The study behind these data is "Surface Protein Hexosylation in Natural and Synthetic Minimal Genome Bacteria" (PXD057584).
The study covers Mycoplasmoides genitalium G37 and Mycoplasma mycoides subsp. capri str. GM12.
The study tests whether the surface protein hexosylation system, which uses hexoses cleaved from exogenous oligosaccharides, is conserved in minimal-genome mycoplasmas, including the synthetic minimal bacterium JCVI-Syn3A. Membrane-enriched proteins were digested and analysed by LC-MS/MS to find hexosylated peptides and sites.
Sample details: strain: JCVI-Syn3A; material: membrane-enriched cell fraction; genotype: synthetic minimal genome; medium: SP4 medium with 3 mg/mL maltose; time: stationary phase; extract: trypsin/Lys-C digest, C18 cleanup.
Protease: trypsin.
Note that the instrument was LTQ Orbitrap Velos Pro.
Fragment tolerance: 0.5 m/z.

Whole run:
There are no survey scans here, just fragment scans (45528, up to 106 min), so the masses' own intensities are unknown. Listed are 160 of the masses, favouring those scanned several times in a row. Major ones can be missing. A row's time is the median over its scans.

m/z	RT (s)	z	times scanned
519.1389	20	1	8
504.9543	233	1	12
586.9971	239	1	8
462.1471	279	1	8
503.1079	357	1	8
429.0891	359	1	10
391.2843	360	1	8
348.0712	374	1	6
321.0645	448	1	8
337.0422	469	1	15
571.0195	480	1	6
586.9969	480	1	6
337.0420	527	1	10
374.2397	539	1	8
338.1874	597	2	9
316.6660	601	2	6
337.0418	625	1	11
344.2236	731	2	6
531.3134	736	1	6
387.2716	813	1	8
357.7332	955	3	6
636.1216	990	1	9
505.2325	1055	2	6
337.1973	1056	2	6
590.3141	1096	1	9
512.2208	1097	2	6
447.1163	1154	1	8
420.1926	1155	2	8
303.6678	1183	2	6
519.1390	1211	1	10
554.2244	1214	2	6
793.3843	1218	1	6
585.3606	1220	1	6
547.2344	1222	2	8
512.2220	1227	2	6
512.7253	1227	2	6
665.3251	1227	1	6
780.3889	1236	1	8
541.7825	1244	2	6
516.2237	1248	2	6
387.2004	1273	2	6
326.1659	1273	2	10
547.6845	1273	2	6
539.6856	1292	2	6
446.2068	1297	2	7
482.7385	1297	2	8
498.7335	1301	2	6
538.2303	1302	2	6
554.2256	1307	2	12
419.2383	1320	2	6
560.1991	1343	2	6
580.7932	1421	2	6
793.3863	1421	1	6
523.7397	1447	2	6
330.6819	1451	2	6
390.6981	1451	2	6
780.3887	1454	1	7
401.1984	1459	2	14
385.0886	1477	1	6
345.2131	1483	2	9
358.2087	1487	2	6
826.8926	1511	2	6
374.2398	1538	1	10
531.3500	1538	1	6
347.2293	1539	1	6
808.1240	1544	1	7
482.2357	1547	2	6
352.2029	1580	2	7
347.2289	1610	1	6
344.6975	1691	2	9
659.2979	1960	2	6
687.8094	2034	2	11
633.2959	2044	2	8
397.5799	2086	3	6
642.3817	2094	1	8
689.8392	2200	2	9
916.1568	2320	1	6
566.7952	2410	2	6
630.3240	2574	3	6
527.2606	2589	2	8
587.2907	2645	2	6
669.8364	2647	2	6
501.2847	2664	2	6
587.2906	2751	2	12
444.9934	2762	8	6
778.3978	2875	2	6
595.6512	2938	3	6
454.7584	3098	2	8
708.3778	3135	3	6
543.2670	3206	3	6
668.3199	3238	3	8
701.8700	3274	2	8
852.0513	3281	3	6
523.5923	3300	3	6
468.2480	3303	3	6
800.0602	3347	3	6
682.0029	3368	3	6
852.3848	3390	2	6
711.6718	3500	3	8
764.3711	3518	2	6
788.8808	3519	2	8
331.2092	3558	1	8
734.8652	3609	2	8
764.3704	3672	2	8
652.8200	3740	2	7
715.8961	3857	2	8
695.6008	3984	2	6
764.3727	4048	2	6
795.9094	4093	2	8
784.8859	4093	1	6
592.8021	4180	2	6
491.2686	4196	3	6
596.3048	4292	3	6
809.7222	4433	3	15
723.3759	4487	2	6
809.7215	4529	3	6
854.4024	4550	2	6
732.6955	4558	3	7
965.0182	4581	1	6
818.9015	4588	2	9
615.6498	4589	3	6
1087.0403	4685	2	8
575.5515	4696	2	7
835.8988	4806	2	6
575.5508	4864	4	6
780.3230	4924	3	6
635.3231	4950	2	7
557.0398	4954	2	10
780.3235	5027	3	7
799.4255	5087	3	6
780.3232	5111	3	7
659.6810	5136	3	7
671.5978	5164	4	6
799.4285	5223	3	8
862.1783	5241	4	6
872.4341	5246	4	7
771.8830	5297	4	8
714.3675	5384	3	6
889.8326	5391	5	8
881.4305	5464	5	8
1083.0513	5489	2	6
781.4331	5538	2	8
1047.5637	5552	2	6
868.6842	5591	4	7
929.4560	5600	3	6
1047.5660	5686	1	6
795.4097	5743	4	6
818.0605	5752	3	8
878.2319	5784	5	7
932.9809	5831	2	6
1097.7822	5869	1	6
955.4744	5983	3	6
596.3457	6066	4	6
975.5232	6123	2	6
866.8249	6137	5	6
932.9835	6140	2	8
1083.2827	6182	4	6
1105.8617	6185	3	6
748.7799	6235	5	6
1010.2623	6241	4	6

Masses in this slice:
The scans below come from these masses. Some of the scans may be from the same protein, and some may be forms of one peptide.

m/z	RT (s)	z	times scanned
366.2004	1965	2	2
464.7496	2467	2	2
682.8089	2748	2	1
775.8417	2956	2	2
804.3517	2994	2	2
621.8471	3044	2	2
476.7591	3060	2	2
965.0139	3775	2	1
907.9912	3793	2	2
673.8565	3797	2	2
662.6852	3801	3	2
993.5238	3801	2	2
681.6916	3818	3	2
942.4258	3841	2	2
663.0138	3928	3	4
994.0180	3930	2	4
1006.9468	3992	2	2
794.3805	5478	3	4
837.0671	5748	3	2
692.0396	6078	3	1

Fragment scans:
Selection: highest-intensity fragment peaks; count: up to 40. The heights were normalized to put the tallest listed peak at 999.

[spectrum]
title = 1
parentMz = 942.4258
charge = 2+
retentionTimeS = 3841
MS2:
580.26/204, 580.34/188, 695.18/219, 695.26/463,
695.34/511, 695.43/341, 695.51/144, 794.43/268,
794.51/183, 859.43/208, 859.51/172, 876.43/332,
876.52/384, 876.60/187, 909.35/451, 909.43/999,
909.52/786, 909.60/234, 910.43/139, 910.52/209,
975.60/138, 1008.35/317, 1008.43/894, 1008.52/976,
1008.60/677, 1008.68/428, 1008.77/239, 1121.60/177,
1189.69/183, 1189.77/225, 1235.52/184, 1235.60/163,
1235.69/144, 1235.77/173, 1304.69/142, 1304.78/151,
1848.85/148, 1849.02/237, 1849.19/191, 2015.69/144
ID: YLGGEENIVDVDSC[Carbamidomethyl]ASR, probability 0.90
Protein: Phosphotransferase system, EIIC family protein (TS59_0945, A0AAE2JTM0, Mycoplasma mycoides)
Matched peaks:
m/z 580.26: y5
m/z 695.34: y6
m/z 794.43: y7
m/z 909.43: y8
m/z 1008.52: y9
m/z 1121.60: y10
m/z 1235.52: y11
m/z 876.52: b8
m/z 975.60: b9
m/z 1189.77: b11
m/z 1304.78: b12
m/z 859.43: b8-NH3

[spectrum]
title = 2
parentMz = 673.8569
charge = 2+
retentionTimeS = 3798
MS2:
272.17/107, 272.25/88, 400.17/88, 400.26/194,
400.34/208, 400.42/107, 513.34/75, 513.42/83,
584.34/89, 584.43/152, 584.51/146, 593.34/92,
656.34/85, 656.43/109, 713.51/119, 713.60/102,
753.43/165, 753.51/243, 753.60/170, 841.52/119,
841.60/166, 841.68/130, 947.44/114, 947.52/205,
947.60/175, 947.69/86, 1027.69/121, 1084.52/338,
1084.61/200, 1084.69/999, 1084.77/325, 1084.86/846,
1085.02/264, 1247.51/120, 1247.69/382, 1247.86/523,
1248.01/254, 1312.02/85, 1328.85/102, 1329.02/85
ID: VYGGEQEAIKPR, probability 0.90
Protein: Phosphotransferase system, EIIC family protein (TS59_0945, A0AAE2JTM0, Mycoplasma mycoides)
Matched peaks:
m/z 272.17: y2
m/z 400.34: y3
m/z 513.42: y4
m/z 584.43: y5
m/z 713.51: y6
m/z 841.60: y7
m/z 1027.69: y9
m/z 1084.69: y10
m/z 1247.86: y11
m/z 947.52: b9

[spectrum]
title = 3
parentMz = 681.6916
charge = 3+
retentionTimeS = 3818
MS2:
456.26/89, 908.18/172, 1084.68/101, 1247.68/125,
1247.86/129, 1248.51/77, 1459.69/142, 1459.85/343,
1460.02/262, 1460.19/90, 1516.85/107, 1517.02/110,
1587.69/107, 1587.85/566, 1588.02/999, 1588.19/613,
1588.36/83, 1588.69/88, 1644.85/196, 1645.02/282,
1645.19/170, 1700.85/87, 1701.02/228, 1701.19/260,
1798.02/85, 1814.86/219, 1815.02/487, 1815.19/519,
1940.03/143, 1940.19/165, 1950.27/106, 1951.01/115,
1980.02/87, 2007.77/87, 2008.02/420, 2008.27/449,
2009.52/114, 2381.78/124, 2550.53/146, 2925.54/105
ID: [Carbamidomethyl]-GNNIQIVYGGEQEAIKPR, probability 0.35 / something else, probability 0.65
Protein: Phosphotransferase system, EIIC family protein (TS59_0945, A0AAE2JTM0, Mycoplasma mycoides), if the peptide is right
Matched peaks:
m/z 1084.68: y10
m/z 1247.86: y11
m/z 1460.02: y13
m/z 1588.02: y14
m/z 1701.19: y15
m/z 1815.19: y16
m/z 908.18: y16^2
m/z 456.26: b4
m/z 1798.02: y16-NH3

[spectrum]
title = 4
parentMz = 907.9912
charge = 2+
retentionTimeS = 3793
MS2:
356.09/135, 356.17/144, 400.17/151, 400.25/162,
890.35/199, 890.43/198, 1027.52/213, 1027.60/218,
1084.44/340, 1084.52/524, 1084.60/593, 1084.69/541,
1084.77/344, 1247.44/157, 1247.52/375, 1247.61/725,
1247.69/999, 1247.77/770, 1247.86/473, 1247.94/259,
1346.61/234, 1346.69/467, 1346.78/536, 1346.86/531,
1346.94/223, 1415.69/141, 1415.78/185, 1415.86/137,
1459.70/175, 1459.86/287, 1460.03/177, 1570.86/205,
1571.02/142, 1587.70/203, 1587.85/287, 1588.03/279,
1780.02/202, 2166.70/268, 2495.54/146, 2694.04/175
Against scan 2, the neutral mass is about 468.27 Da heavier. Shared peaks include scan 2's y3, y9, y10 and y11. Moved by the same mass: that scan's b9 to 1415.78 (b13 here).
ID: NIQIVYGGEQEAIKPR, probability 0.90
Protein: Phosphotransferase system, EIIC family protein (TS59_0945, A0AAE2JTM0, Mycoplasma mycoides)
Matched peaks:
m/z 400.25: y3
m/z 1027.60: y9
m/z 1084.60: y10
m/z 1247.69: y11
m/z 1346.78: y12
m/z 1459.86: y13
m/z 1587.85: y14
m/z 356.17: b3
m/z 1415.78: b13
m/z 1570.86: y14-NH3

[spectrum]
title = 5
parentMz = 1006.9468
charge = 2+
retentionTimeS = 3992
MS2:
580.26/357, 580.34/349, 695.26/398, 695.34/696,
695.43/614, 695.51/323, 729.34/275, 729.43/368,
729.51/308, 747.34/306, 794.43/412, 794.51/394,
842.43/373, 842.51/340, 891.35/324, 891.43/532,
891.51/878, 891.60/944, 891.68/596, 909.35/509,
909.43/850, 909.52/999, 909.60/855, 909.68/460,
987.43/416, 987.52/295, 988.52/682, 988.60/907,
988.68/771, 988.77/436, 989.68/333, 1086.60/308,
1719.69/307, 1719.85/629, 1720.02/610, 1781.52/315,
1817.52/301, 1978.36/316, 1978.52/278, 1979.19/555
Compared with scan 1, the neutral mass is about 129.04 Da heavier. The peaks in common include scan 1's y5, y6, y7 and y8.
ID: EYLGGEENIVDVDSC[Carbamidomethyl]ASR, probability 0.90
Protein: Phosphotransferase system, EIIC family protein (TS59_0945, A0AAE2JTM0, Mycoplasma mycoides)
Matched peaks:
m/z 580.26: y5
m/z 695.34: y6
m/z 794.43: y7
m/z 909.52: y8
m/z 747.34: y13^2
m/z 987.52: b9-H2O
m/z 1086.60: b10-H2O

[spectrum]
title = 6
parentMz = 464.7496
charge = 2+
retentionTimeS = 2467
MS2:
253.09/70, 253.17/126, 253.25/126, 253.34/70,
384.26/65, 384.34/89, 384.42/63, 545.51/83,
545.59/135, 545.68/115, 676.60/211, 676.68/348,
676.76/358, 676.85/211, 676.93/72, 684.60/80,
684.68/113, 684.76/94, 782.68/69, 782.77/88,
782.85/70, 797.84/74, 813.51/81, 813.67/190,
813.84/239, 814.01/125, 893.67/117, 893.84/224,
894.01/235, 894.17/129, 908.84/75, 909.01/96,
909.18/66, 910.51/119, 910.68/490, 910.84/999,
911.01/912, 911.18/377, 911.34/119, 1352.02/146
ID: DHMITLAK, probability 0.55 / something else, probability 0.45
Protein: Large ribosomal subunit protein bL17 (rplQ, Q6MSQ0, Mycoplasma mycoides), if the peptide is right
Matched peaks:
m/z 545.59: y5
m/z 676.76: y6
m/z 813.84: y7
m/z 253.17: b2
m/z 384.34: b3
m/z 782.77: b7

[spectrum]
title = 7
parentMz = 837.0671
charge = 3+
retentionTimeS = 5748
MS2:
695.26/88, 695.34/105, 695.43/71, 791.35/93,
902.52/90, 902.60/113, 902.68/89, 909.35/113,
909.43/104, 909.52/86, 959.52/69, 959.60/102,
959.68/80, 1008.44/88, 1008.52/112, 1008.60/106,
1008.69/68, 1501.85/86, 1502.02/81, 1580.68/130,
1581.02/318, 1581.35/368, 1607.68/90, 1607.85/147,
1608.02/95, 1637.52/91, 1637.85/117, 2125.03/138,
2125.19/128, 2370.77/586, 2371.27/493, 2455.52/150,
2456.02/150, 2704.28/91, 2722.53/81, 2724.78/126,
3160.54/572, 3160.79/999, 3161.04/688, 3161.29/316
ID: [Carbamidomethyl]-AAAIIEYLGGEENIVDVDSC[Carbamidomethyl]ASR, probability 0.30 / something else, probability 0.70
Protein: Phosphotransferase system, EIIC family protein (TS59_0945, A0AAE2JTM0, Mycoplasma mycoides), if the peptide is right
Matched peaks:
m/z 695.34: y6
m/z 909.35: y8
m/z 1008.52: y9
m/z 1607.85: y15
m/z 902.60: b8
m/z 959.60: b9
m/z 1501.85: b14

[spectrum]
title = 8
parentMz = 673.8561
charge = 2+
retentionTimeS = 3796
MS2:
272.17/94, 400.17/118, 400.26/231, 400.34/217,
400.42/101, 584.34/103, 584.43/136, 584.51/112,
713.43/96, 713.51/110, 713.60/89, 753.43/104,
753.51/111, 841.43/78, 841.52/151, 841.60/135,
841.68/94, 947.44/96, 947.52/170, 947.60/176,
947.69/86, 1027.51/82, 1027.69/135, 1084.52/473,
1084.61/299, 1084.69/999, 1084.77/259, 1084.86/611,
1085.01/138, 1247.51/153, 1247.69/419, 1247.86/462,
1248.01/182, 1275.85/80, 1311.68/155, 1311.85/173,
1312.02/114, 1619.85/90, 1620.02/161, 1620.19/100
The same precursor as scan 2 and at about the same time. Recurring here: scan 2's y2, y3, y5, y6, y7, y9, y10 and y11.
ID: VYGGEQEAIKPR, probability 0.99
Protein: Phosphotransferase system, EIIC family protein (TS59_0945, A0AAE2JTM0, Mycoplasma mycoides)
Matched peaks:
m/z 272.17: y2
m/z 400.26: y3
m/z 584.43: y5
m/z 713.51: y6
m/z 841.52: y7
m/z 1027.69: y9
m/z 1084.69: y10
m/z 1247.86: y11
m/z 947.60: b9

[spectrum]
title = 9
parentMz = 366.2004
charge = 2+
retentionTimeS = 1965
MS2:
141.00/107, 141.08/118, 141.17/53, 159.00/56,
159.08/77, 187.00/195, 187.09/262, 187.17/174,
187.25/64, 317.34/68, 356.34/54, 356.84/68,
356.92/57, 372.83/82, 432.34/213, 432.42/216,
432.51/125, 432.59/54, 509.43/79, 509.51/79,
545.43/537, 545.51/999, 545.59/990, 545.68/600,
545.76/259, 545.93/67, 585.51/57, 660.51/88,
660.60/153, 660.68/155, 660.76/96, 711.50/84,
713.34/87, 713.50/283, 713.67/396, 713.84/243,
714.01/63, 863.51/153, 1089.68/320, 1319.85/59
ID: ADIDGIK, probability 0.90
Protein: Phosphotransferase system, EIIC family protein (TS59_0945, A0AAE2JTM0, Mycoplasma mycoides)
Matched peaks:
m/z 317.34: y3
m/z 432.42: y4
m/z 545.51: y5
m/z 660.68: y6
m/z 187.09: b2
m/z 585.51: b6
m/z 159.08: a2

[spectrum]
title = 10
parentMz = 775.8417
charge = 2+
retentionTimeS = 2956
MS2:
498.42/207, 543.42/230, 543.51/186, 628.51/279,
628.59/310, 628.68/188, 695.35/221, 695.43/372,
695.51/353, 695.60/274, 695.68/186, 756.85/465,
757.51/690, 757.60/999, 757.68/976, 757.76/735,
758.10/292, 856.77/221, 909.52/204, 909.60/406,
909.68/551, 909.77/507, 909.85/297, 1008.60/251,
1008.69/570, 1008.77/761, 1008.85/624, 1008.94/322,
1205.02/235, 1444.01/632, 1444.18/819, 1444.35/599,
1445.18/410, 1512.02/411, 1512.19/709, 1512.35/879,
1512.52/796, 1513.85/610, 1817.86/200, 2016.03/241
Compared with scan 1, the neutral mass is about 333.17 Da lighter. Recurring here: that scan's y6, y8 and y9. Shifted by that mass: that scan's b8 to 543.42 (b5 here), b11 to 856.77 (b8 here).
ID: GEENIVDVDSC[Carbamidomethyl]ASR, probability 0.55 / something else, probability 0.45
Protein: Phosphotransferase system, EIIC family protein (TS59_0945, A0AAE2JTM0, Mycoplasma mycoides), if the peptide is right
Matched peaks:
m/z 695.43: y6
m/z 909.68: y8
m/z 1008.77: y9
m/z 543.42: b5
m/z 757.60: b7
m/z 856.77: b8

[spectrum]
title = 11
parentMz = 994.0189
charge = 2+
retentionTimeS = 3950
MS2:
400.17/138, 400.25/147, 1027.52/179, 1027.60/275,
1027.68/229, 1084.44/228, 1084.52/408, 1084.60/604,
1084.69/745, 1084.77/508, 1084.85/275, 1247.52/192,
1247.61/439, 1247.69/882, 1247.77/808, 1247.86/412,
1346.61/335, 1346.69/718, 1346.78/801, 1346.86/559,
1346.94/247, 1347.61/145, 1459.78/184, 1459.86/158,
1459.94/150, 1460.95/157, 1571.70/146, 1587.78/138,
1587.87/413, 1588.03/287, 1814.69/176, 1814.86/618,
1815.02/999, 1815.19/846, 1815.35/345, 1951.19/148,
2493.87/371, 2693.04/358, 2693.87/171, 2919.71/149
Relative to scan 4, this peptide measures about 172.06 Da heavier. The peaks in common include scan 4's y9, y10, y11, y12, y13 and y14.
ID: GN[Deamidated]NIQIVYGGEQEAIKPR, probability 0.70 / GNN[Deamidated]IQIVYGGEQEAIKPR, probability 0.15 / something else, probability 0.15
Protein: Phosphotransferase system, EIIC family protein (TS59_0945, A0AAE2JTM0, Mycoplasma mycoides)
Matched peaks, assuming the first:
m/z 1027.60: y9
m/z 1084.69: y10
m/z 1247.69: y11
m/z 1346.78: y12
m/z 1459.78: y13
m/z 1588.03: y14
m/z 1815.02: y16
m/z 400.17: b4 or y3

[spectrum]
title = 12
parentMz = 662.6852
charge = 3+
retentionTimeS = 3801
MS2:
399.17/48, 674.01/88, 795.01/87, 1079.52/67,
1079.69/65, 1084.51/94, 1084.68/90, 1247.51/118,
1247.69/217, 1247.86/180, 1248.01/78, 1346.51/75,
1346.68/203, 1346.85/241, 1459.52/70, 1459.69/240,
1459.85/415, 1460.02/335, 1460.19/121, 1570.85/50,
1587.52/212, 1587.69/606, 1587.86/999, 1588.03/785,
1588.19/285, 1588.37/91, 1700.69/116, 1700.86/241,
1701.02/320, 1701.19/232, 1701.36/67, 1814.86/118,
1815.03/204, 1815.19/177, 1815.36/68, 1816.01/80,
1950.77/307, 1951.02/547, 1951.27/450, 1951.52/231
Relative to scan 4, this peptide measures about 171.07 Da heavier. Recurring here: scan 4's y10, y11, y12, y13 and y14.
ID: GNNIQIVYGGEQEAIKPR, probability 0.90
Protein: Phosphotransferase system, EIIC family protein (TS59_0945, A0AAE2JTM0, Mycoplasma mycoides)
Matched peaks:
m/z 1084.51: y10
m/z 1247.69: y11
m/z 1346.85: y12
m/z 674.01: y12^2
m/z 1459.85: y13
m/z 1587.86: y14
m/z 1701.02: y15
m/z 1815.03: y16
m/z 399.17: b4
m/z 1570.85: y14-NH3

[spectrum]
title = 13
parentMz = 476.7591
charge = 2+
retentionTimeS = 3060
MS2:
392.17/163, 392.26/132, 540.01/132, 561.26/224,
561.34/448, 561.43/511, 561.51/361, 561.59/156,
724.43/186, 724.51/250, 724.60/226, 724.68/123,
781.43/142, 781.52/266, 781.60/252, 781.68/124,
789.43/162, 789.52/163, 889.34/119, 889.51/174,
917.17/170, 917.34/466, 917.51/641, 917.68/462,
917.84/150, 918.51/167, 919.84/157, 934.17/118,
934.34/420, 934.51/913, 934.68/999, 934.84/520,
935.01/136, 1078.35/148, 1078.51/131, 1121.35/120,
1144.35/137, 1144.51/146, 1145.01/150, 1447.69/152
ID: NGGYTSILK, probability 0.90
Protein: Large ribosomal subunit protein bL17 (rplQ, Q6MSQ0, Mycoplasma mycoides)
Matched peaks:
m/z 561.43: y5
m/z 724.51: y6
m/z 781.52: y7
m/z 392.17: b4
m/z 789.52: b8-NH3

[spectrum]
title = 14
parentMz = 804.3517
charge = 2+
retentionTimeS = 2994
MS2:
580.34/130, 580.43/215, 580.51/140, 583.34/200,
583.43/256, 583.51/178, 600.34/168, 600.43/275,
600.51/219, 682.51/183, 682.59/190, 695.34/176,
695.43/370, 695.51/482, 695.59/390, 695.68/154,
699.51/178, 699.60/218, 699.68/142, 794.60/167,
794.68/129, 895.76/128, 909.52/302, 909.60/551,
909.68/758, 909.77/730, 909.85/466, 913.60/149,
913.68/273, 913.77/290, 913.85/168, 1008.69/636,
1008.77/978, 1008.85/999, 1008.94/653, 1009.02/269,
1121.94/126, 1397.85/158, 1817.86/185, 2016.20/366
Compared with scan 1, the neutral mass is about 276.15 Da lighter. Recurring here: that scan's y5, y6, y7, y8, y9 and y10. Shifted by that mass: scan 1's b8 to 600.43 (b6 here), b9 to 699.60 (b7 here), b11 to 913.77 (b9 here).
ID: GGEENIVDVDSC[Carbamidomethyl]ASR, probability 0.99
Protein: Phosphotransferase system, EIIC family protein (TS59_0945, A0AAE2JTM0, Mycoplasma mycoides)
Matched peaks:
m/z 580.43: y5
m/z 695.51: y6
m/z 794.60: y7
m/z 909.68: y8
m/z 1008.85: y9
m/z 1121.94: y10
m/z 600.43: b6
m/z 699.60: b7
m/z 913.77: b9
m/z 583.43: b6-NH3
m/z 682.59: b7-NH3
m/z 895.76: b9-H2O

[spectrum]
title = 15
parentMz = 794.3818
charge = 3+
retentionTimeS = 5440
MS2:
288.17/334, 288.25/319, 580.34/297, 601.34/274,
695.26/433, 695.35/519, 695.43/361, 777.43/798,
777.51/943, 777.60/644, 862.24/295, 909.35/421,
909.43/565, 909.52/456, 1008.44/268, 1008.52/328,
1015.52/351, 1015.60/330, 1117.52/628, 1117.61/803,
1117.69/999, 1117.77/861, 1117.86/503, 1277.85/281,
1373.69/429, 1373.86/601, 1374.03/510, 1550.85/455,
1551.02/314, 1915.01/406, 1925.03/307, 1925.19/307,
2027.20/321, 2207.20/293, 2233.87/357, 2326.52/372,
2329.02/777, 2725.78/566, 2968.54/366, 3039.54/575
Against scan 5, the neutral mass is about 368.24 Da heavier. Shared peaks include scan 5's y5, y6 and y8.
ID: AAIIEYLGGEENIVDVDSC[Carbamidomethyl]ASR, probability 0.90
Protein: Phosphotransferase system, EIIC family protein (TS59_0945, A0AAE2JTM0, Mycoplasma mycoides)
Matched peaks:
m/z 580.34: y5
m/z 695.35: y6
m/z 909.43: y8
m/z 1008.52: y9
m/z 1550.85: y14
m/z 1373.86: b13
m/z 2207.20: b21
m/z 777.43: y7-NH3

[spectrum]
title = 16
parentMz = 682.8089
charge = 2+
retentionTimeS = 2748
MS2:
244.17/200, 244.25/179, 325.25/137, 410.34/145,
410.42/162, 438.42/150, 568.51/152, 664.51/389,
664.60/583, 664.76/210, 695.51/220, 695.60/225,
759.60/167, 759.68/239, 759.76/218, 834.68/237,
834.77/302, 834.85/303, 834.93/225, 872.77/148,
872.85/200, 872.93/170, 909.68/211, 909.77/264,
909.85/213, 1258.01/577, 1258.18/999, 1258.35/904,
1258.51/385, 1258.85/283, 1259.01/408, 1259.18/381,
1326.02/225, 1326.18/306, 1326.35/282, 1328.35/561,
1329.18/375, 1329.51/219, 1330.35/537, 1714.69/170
ID: ENIVDVDSC[Carbamidomethyl]ASR, probability 0.40 / something else, probability 0.60
Protein: Phosphotransferase system, EIIC family protein (TS59_0945, A0AAE2JTM0, Mycoplasma mycoides), if the peptide is right
Matched peaks:
m/z 695.60: y6
m/z 909.77: y8
m/z 244.17: b2
m/z 872.85: b8
m/z 438.42: b4-H2O

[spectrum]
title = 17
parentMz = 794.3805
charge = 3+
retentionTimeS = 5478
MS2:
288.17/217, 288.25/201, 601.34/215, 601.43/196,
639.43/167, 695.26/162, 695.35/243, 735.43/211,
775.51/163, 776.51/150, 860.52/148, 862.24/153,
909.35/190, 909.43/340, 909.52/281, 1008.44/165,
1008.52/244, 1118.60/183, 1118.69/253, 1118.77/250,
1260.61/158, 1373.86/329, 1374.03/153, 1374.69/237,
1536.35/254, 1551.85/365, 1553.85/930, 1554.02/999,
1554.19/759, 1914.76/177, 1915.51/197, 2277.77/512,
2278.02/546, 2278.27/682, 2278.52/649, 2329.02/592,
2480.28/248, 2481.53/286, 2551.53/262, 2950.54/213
The same precursor as scan 15. The peaks in common include scan 15's b13, y6, y8 and y9.
ID: AAIIEYLGGEENIVDVDSC[Carbamidomethyl]ASR, probability 0.90
Protein: Phosphotransferase system, EIIC family protein (TS59_0945, A0AAE2JTM0, Mycoplasma mycoides)
Matched peaks:
m/z 695.35: y6
m/z 909.43: y8
m/z 1008.52: y9
m/z 1260.61: b12
m/z 1373.86: b13
m/z 860.52: a9
m/z 1118.60: a11

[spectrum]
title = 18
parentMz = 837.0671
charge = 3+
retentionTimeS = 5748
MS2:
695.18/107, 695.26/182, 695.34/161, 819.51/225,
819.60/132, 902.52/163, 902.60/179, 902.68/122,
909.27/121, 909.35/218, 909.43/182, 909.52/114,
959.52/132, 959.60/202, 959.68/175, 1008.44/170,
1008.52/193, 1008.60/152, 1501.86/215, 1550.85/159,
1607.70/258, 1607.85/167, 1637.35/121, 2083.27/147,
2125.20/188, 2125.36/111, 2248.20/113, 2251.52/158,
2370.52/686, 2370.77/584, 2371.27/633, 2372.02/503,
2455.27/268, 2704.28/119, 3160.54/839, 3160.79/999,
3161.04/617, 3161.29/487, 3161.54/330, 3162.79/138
ID: [Carbamidomethyl]-AAAIIEYLGGEENIVDVDSC[Carbamidomethyl]ASR, probability 0.30 / something else, probability 0.70
Protein: Phosphotransferase system, EIIC family protein (TS59_0945, A0AAE2JTM0, Mycoplasma mycoides), if the peptide is right
Matched peaks:
m/z 695.26: y6
m/z 909.35: y8
m/z 1008.52: y9
m/z 1550.85: y14
m/z 1607.70: y15
m/z 902.60: b8
m/z 959.60: b9
m/z 695.18: b13^2
m/z 1501.86: b14
m/z 2248.20: b21

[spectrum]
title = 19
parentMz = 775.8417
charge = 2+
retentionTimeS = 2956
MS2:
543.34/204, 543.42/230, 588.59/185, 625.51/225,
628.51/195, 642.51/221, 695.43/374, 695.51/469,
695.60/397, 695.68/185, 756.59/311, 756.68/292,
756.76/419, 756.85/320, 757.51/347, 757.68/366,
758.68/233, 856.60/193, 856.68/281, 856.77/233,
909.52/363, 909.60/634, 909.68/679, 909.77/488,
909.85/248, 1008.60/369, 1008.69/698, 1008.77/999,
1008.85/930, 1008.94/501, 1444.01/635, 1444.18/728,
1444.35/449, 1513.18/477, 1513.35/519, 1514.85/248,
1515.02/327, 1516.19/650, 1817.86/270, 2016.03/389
Compared with scan 14, the neutral mass is about 57.02 Da lighter. The peaks in common include that scan's y6, y8 and y9. Shifted by that mass: scan 14's b6 to 543.42 (b5 here), b7 to 642.51 (b6 here), b9 to 856.68 (b8 here).
ID: GEENIVDVDSC[Carbamidomethyl]ASR, probability 0.80 / something else, probability 0.20
Protein: Phosphotransferase system, EIIC family protein (TS59_0945, A0AAE2JTM0, Mycoplasma mycoides), if the peptide is right
Matched peaks:
m/z 695.51: y6
m/z 909.68: y8
m/z 1008.77: y9
m/z 543.42: b5
m/z 642.51: b6
m/z 856.68: b8
m/z 625.51: b6-NH3

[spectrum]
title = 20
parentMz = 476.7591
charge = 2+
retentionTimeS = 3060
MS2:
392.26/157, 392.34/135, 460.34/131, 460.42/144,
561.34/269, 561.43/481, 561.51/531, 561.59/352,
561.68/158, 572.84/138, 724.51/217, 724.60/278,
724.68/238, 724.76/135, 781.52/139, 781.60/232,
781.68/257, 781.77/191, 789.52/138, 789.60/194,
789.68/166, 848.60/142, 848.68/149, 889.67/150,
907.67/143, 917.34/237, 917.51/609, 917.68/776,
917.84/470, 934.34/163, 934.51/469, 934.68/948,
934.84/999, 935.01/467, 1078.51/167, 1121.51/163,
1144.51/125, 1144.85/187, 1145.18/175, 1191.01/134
Same precursor as scan 13 and at about the same time. The peaks in common include that scan's b4, y5, y6 and y7.
ID: NGGYTSILK, probability 0.90
Protein: Large ribosomal subunit protein bL17 (rplQ, Q6MSQ0, Mycoplasma mycoides)
Matched peaks:
m/z 460.42: y4
m/z 561.51: y5
m/z 724.60: y6
m/z 781.68: y7
m/z 392.26: b4
m/z 789.60: b8-NH3

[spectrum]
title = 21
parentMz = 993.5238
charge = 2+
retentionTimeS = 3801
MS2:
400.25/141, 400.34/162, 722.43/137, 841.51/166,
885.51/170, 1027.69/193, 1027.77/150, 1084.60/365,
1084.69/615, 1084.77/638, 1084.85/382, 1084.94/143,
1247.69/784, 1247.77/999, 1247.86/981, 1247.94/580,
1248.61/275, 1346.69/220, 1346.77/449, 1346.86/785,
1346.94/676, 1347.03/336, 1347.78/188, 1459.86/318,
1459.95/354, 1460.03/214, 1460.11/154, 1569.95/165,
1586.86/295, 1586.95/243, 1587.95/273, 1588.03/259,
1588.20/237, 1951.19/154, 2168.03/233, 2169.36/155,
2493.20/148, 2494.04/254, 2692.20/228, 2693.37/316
The same neutral mass as scan 12, at another charge and at about the same time. Recurring here: that scan's y10, y11, y12, y13 and y14.
ID: GNNIQIVYGGEQEAIKPR, probability 0.90
Protein: Phosphotransferase system, EIIC family protein (TS59_0945, A0AAE2JTM0, Mycoplasma mycoides)
Matched peaks:
m/z 400.34: y3
m/z 841.51: y7
m/z 1027.69: y9
m/z 1084.77: y10
m/z 1247.77: y11
m/z 1346.86: y12
m/z 1459.95: y13
m/z 1588.20: y14
m/z 1586.86: b15
m/z 722.43: b7-NH3
m/z 885.51: b8-NH3
m/z 1569.95: b15-NH3 or y14-H2O

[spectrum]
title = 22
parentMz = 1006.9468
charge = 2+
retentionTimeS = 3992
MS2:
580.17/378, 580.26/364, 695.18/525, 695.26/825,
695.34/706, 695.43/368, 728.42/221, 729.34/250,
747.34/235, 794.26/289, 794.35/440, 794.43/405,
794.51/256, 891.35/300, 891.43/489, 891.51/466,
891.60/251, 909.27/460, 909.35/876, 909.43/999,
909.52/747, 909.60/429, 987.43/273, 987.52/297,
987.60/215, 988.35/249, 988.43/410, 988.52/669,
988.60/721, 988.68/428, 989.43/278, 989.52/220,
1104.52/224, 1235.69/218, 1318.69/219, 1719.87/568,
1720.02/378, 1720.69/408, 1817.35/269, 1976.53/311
The same precursor as scan 5 and at about the same time. The peaks in common include that scan's y5, y6, y7, y8 and y13^2.
ID: EYLGGEENIVDVDSC[Carbamidomethyl]ASR, probability 0.90
Protein: Phosphotransferase system, EIIC family protein (TS59_0945, A0AAE2JTM0, Mycoplasma mycoides)
Matched peaks:
m/z 580.17: y5
m/z 695.26: y6
m/z 794.35: y7
m/z 909.43: y8
m/z 1235.69: y11
m/z 747.34: y13^2
m/z 1104.52: b10
m/z 1318.69: b12
m/z 987.52: b9-H2O

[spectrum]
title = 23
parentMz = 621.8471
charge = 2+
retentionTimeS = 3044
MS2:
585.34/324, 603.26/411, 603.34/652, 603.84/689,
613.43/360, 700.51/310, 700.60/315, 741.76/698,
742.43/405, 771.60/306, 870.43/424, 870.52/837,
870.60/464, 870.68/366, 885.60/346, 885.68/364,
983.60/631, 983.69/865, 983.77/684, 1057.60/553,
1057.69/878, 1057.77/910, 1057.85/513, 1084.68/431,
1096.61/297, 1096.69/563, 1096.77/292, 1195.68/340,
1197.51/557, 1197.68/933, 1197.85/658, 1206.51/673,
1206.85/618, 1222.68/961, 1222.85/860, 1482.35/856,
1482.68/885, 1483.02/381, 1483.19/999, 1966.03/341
ID: [Carbamidomethyl]-KGDNAPMVIIK, probability 0.25 / K[Carbamidomethyl]GDNAPMVIIK, probability 0.10 / KGD[Carbamidomethyl]NAPMVIIK, probability 0.05 / something else, probability 0.60
Protein: Large ribosomal subunit protein bL17 (rplQ, Q6MSQ0, Mycoplasma mycoides), if the peptide is right
Matched peaks, assuming the first:
m/z 603.34: y5
m/z 700.60: y6
m/z 771.60: y7
m/z 885.68: y8
m/z 1057.77: y10
m/z 870.52: b8
m/z 983.69: b9
m/z 1096.69: b10

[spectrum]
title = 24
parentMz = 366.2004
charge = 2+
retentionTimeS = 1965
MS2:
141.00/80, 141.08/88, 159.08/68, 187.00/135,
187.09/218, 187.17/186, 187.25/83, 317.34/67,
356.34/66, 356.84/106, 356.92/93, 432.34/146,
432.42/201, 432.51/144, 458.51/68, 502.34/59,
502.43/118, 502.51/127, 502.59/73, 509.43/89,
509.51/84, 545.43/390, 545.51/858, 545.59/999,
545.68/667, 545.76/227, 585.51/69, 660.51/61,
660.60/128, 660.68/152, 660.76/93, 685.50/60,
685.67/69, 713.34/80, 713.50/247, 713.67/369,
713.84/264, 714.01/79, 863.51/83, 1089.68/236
The same precursor as scan 9 and at about the same time. Recurring here: scan 9's b2, b6, y3, y4, y5 and y6.
ID: ADIDGIK, probability 0.90
Protein: Phosphotransferase system, EIIC family protein (TS59_0945, A0AAE2JTM0, Mycoplasma mycoides)
Matched peaks:
m/z 317.34: y3
m/z 432.42: y4
m/z 545.59: y5
m/z 660.68: y6
m/z 187.09: b2
m/z 585.51: b6
m/z 159.08: a2

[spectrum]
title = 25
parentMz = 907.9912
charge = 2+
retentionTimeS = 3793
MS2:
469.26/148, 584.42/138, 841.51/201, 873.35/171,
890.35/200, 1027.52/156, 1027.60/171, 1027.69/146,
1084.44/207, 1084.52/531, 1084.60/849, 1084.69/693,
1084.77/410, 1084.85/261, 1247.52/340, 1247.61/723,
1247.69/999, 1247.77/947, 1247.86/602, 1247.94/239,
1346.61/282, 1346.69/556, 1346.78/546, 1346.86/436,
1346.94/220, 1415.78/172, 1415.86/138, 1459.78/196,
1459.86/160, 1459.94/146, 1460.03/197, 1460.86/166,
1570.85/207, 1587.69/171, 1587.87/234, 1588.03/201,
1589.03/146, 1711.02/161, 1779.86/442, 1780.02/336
The same precursor as scan 4 and at about the same time. Recurring here: scan 4's b13, y9, y10, y11, y12, y13 and y14.
ID: NIQIVYGGEQEAIKPR, probability 0.99
Protein: Phosphotransferase system, EIIC family protein (TS59_0945, A0AAE2JTM0, Mycoplasma mycoides)
Matched peaks:
m/z 584.42: y5
m/z 841.51: y7
m/z 1027.60: y9
m/z 1084.60: y10
m/z 1247.69: y11
m/z 1346.69: y12
m/z 1460.03: y13
m/z 1587.87: y14
m/z 469.26: b4
m/z 1415.78: b13
m/z 1570.85: y14-NH3
m/z 1460.86: y13+i

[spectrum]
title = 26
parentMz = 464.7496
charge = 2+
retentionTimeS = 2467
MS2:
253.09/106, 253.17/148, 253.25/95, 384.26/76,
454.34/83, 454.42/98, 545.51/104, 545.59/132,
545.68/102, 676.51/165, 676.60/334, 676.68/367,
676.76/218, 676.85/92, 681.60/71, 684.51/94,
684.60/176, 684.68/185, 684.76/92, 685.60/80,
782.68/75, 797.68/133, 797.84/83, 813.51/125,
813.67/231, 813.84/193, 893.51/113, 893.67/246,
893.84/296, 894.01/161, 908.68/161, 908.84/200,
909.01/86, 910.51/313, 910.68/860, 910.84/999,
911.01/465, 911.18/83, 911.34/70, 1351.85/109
ID: DHMITLAK, probability 0.60 / something else, probability 0.40
Protein: Large ribosomal subunit protein bL17 (rplQ, Q6MSQ0, Mycoplasma mycoides), if the peptide is right
Matched peaks:
m/z 545.59: y5
m/z 676.68: y6
m/z 813.67: y7
m/z 253.17: b2
m/z 384.26: b3
m/z 782.68: b7

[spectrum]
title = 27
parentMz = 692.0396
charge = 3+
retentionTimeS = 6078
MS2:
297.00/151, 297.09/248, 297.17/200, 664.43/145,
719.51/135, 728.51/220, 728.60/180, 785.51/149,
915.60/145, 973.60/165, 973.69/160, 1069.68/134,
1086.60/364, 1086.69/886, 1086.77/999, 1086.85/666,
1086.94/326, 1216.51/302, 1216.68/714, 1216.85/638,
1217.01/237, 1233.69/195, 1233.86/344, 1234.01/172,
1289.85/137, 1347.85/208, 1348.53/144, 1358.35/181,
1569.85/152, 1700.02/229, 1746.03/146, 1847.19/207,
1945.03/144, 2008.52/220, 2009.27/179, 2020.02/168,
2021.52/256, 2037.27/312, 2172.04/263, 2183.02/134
ID: NLTTELIINESLEVTQTR, probability 0.40 / something else, probability 0.60
Protein: Large ribosomal subunit protein bL17 (rplQ, Q6MSQ0, Mycoplasma mycoides), if the peptide is right
Matched peaks:
m/z 1289.85: y11
m/z 1746.03: y15
m/z 1847.19: y16
m/z 1569.85: b14
m/z 785.51: b7 or b14^2

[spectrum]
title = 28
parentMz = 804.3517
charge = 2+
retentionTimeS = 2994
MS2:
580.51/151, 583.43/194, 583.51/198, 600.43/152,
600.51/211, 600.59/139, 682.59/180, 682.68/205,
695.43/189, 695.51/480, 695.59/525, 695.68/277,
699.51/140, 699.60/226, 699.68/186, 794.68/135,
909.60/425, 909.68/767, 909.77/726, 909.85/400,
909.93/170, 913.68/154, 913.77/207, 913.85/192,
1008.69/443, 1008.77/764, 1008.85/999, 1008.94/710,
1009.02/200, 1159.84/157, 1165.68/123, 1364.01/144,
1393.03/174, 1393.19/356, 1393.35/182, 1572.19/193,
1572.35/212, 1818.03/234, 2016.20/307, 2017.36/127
Same precursor as scan 14 and at about the same time. Recurring here: scan 14's b6, b7, b9, y5, y6, y7, y8 and y9.
ID: GGEENIVDVDSC[Carbamidomethyl]ASR, probability 0.90
Protein: Phosphotransferase system, EIIC family protein (TS59_0945, A0AAE2JTM0, Mycoplasma mycoides)
Matched peaks:
m/z 580.51: y5
m/z 695.59: y6
m/z 794.68: y7
m/z 909.68: y8
m/z 1008.85: y9
m/z 600.51: b6
m/z 699.60: b7
m/z 913.77: b9
m/z 583.51: b6-NH3
m/z 682.68: b7-NH3

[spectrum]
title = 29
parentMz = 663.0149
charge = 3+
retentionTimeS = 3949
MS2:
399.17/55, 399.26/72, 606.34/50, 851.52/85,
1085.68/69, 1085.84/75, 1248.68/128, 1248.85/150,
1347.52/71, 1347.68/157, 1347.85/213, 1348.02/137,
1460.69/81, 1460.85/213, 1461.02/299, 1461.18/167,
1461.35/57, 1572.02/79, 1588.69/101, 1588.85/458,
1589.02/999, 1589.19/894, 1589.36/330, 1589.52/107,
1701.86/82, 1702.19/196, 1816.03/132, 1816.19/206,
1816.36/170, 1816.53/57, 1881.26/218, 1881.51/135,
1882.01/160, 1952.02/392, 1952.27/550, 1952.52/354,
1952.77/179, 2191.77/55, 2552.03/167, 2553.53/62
ID: GNNIQIVYGGEQ[Deamidated]EAIKPR, probability 0.45 / something else, probability 0.55
Protein: Phosphotransferase system, EIIC family protein (TS59_0945, A0AAE2JTM0, Mycoplasma mycoides), if the peptide is right
Matched peaks:
m/z 1085.84: y10
m/z 1248.85: y11
m/z 1347.85: y12
m/z 1461.02: y13
m/z 1589.02: y14
m/z 1702.19: y15
m/z 851.52: y15^2
m/z 1816.19: y16
m/z 606.34: y16^3
m/z 399.26: b4
m/z 1572.02: y14-NH3

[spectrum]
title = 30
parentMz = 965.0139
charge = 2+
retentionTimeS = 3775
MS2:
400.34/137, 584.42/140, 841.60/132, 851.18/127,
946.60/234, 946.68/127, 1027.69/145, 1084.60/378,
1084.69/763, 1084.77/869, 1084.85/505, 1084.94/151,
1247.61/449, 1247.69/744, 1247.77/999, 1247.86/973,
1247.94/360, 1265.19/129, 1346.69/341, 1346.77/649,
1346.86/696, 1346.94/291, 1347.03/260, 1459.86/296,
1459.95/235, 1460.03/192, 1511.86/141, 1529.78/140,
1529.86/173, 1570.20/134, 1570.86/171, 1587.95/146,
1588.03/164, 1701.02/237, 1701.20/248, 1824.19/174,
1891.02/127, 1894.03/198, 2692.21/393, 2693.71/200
Compared with scan 21, the neutral mass is about 57.02 Da lighter. Recurring here: scan 21's y3, y7, y9, y10, y11, y12, y13 and y14. Shifted by that mass: that scan's b15 to 1529.86 (b14 here).
ID: NNIQIVYGGEQEAIKPR, probability 0.99
Protein: Phosphotransferase system, EIIC family protein (TS59_0945, A0AAE2JTM0, Mycoplasma mycoides)
Matched peaks:
m/z 400.34: y3
m/z 584.42: y5
m/z 841.60: y7
m/z 1027.69: y9
m/z 1084.77: y10
m/z 1247.77: y11
m/z 1346.86: y12
m/z 1459.86: y13
m/z 1588.03: y14
m/z 1701.20: y15
m/z 851.18: y15^2
m/z 1529.86: b14
m/z 1570.86: y14-NH3
m/z 1511.86: b14-H2O

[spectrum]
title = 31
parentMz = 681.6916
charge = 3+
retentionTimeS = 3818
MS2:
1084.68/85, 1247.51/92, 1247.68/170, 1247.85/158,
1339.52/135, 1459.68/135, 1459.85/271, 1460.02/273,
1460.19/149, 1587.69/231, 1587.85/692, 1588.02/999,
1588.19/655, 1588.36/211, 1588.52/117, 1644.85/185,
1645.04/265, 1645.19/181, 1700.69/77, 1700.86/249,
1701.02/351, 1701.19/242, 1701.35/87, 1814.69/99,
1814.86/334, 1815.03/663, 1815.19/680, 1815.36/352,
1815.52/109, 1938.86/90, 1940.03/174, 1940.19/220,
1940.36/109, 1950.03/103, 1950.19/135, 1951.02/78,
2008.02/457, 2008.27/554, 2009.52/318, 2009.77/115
ID: unidentified

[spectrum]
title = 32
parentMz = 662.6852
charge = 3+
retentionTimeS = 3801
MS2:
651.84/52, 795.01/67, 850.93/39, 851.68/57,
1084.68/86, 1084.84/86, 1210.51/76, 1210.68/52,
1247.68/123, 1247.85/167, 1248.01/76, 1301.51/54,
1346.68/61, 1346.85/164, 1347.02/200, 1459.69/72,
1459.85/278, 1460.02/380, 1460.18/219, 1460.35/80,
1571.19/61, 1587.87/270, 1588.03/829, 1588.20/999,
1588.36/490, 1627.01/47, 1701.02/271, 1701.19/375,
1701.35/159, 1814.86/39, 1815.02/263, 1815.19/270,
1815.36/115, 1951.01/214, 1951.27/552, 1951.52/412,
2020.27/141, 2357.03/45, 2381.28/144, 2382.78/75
Same precursor as scan 12 and at about the same time. Recurring here: that scan's y10, y11, y12, y13, y14, y15 and y16.
ID: GNNIQIVYGGEQEAIKPR, probability 0.90
Protein: Phosphotransferase system, EIIC family protein (TS59_0945, A0AAE2JTM0, Mycoplasma mycoides)
Matched peaks:
m/z 1084.68: y10
m/z 1247.85: y11
m/z 1347.02: y12
m/z 1460.02: y13
m/z 1588.20: y14
m/z 1701.19: y15
m/z 850.93: y15^2
m/z 1815.19: y16
m/z 1571.19: y14-NH3

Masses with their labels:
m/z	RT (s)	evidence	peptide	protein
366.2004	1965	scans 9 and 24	ADIDGIK	Phosphotransferase system, EIIC family protein (A0AAE2JTM0)
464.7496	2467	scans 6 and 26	DHMITLAK (uncertain)	rplQ, if the peptide is right
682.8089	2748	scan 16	ENIVDVDSC[Carbamidomethyl]ASR (only a guess)	Phosphotransferase system, EIIC family protein (A0AAE2JTM0), if the peptide is right
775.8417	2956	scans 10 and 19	GEENIVDVDSC[Carbamidomethyl]ASR (uncertain)	Phosphotransferase system, EIIC family protein (A0AAE2JTM0), if the peptide is right
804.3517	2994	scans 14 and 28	GGEENIVDVDSC[Carbamidomethyl]ASR	Phosphotransferase system, EIIC family protein (A0AAE2JTM0)
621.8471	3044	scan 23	[Carbamidomethyl]-KGDNAPMVIIK (only a guess)	rplQ, if the peptide is right
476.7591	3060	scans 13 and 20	NGGYTSILK	rplQ
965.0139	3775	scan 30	NNIQIVYGGEQEAIKPR	Phosphotransferase system, EIIC family protein (A0AAE2JTM0)
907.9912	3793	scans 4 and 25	NIQIVYGGEQEAIKPR	Phosphotransferase system, EIIC family protein (A0AAE2JTM0)
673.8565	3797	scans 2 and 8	VYGGEQEAIKPR	Phosphotransferase system, EIIC family protein (A0AAE2JTM0)
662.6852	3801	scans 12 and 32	GNNIQIVYGGEQEAIKPR	Phosphotransferase system, EIIC family protein (A0AAE2JTM0)
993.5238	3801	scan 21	GNNIQIVYGGEQEAIKPR	Phosphotransferase system, EIIC family protein (A0AAE2JTM0)
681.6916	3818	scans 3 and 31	[Carbamidomethyl]-GNNIQIVYGGEQEAIKPR (only a guess)	Phosphotransferase system, EIIC family protein (A0AAE2JTM0), if the peptide is right
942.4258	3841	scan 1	YLGGEENIVDVDSC[Carbamidomethyl]ASR	Phosphotransferase system, EIIC family protein (A0AAE2JTM0)
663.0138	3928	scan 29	GNNIQIVYGGEQ[Deamidated]EAIKPR (only a guess)	Phosphotransferase system, EIIC family protein (A0AAE2JTM0), if the peptide is right
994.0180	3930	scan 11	GN[Deamidated]NIQIVYGGEQEAIKPR (site uncertain)	Phosphotransferase system, EIIC family protein (A0AAE2JTM0)
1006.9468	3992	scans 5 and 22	EYLGGEENIVDVDSC[Carbamidomethyl]ASR	Phosphotransferase system, EIIC family protein (A0AAE2JTM0)
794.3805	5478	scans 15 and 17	AAIIEYLGGEENIVDVDSC[Carbamidomethyl]ASR	Phosphotransferase system, EIIC family protein (A0AAE2JTM0)
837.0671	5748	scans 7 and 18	[Carbamidomethyl]-AAAIIEYLGGEENIVDVDSC[Carbamidomethyl]ASR (only a guess)	Phosphotransferase system, EIIC family protein (A0AAE2JTM0), if the peptide is right
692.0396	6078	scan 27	NLTTELIINESLEVTQTR (only a guess)	rplQ, if the peptide is right

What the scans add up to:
- Scans 1, 2, 4, 5, 8, 9, 11, 12, 14, 15, 17, 21, 22, 24, 25, 28, 30 and 32: 9 peptides of Phosphotransferase system, EIIC family protein (TS59_0945, A0AAE2JTM0, Mycoplasma mycoides). These scans cover residues 533-554, 565-571 and 583-600 of its 676 residues. Scans 3, 7, 10, 16, 18, 19 and 29 may belong here too.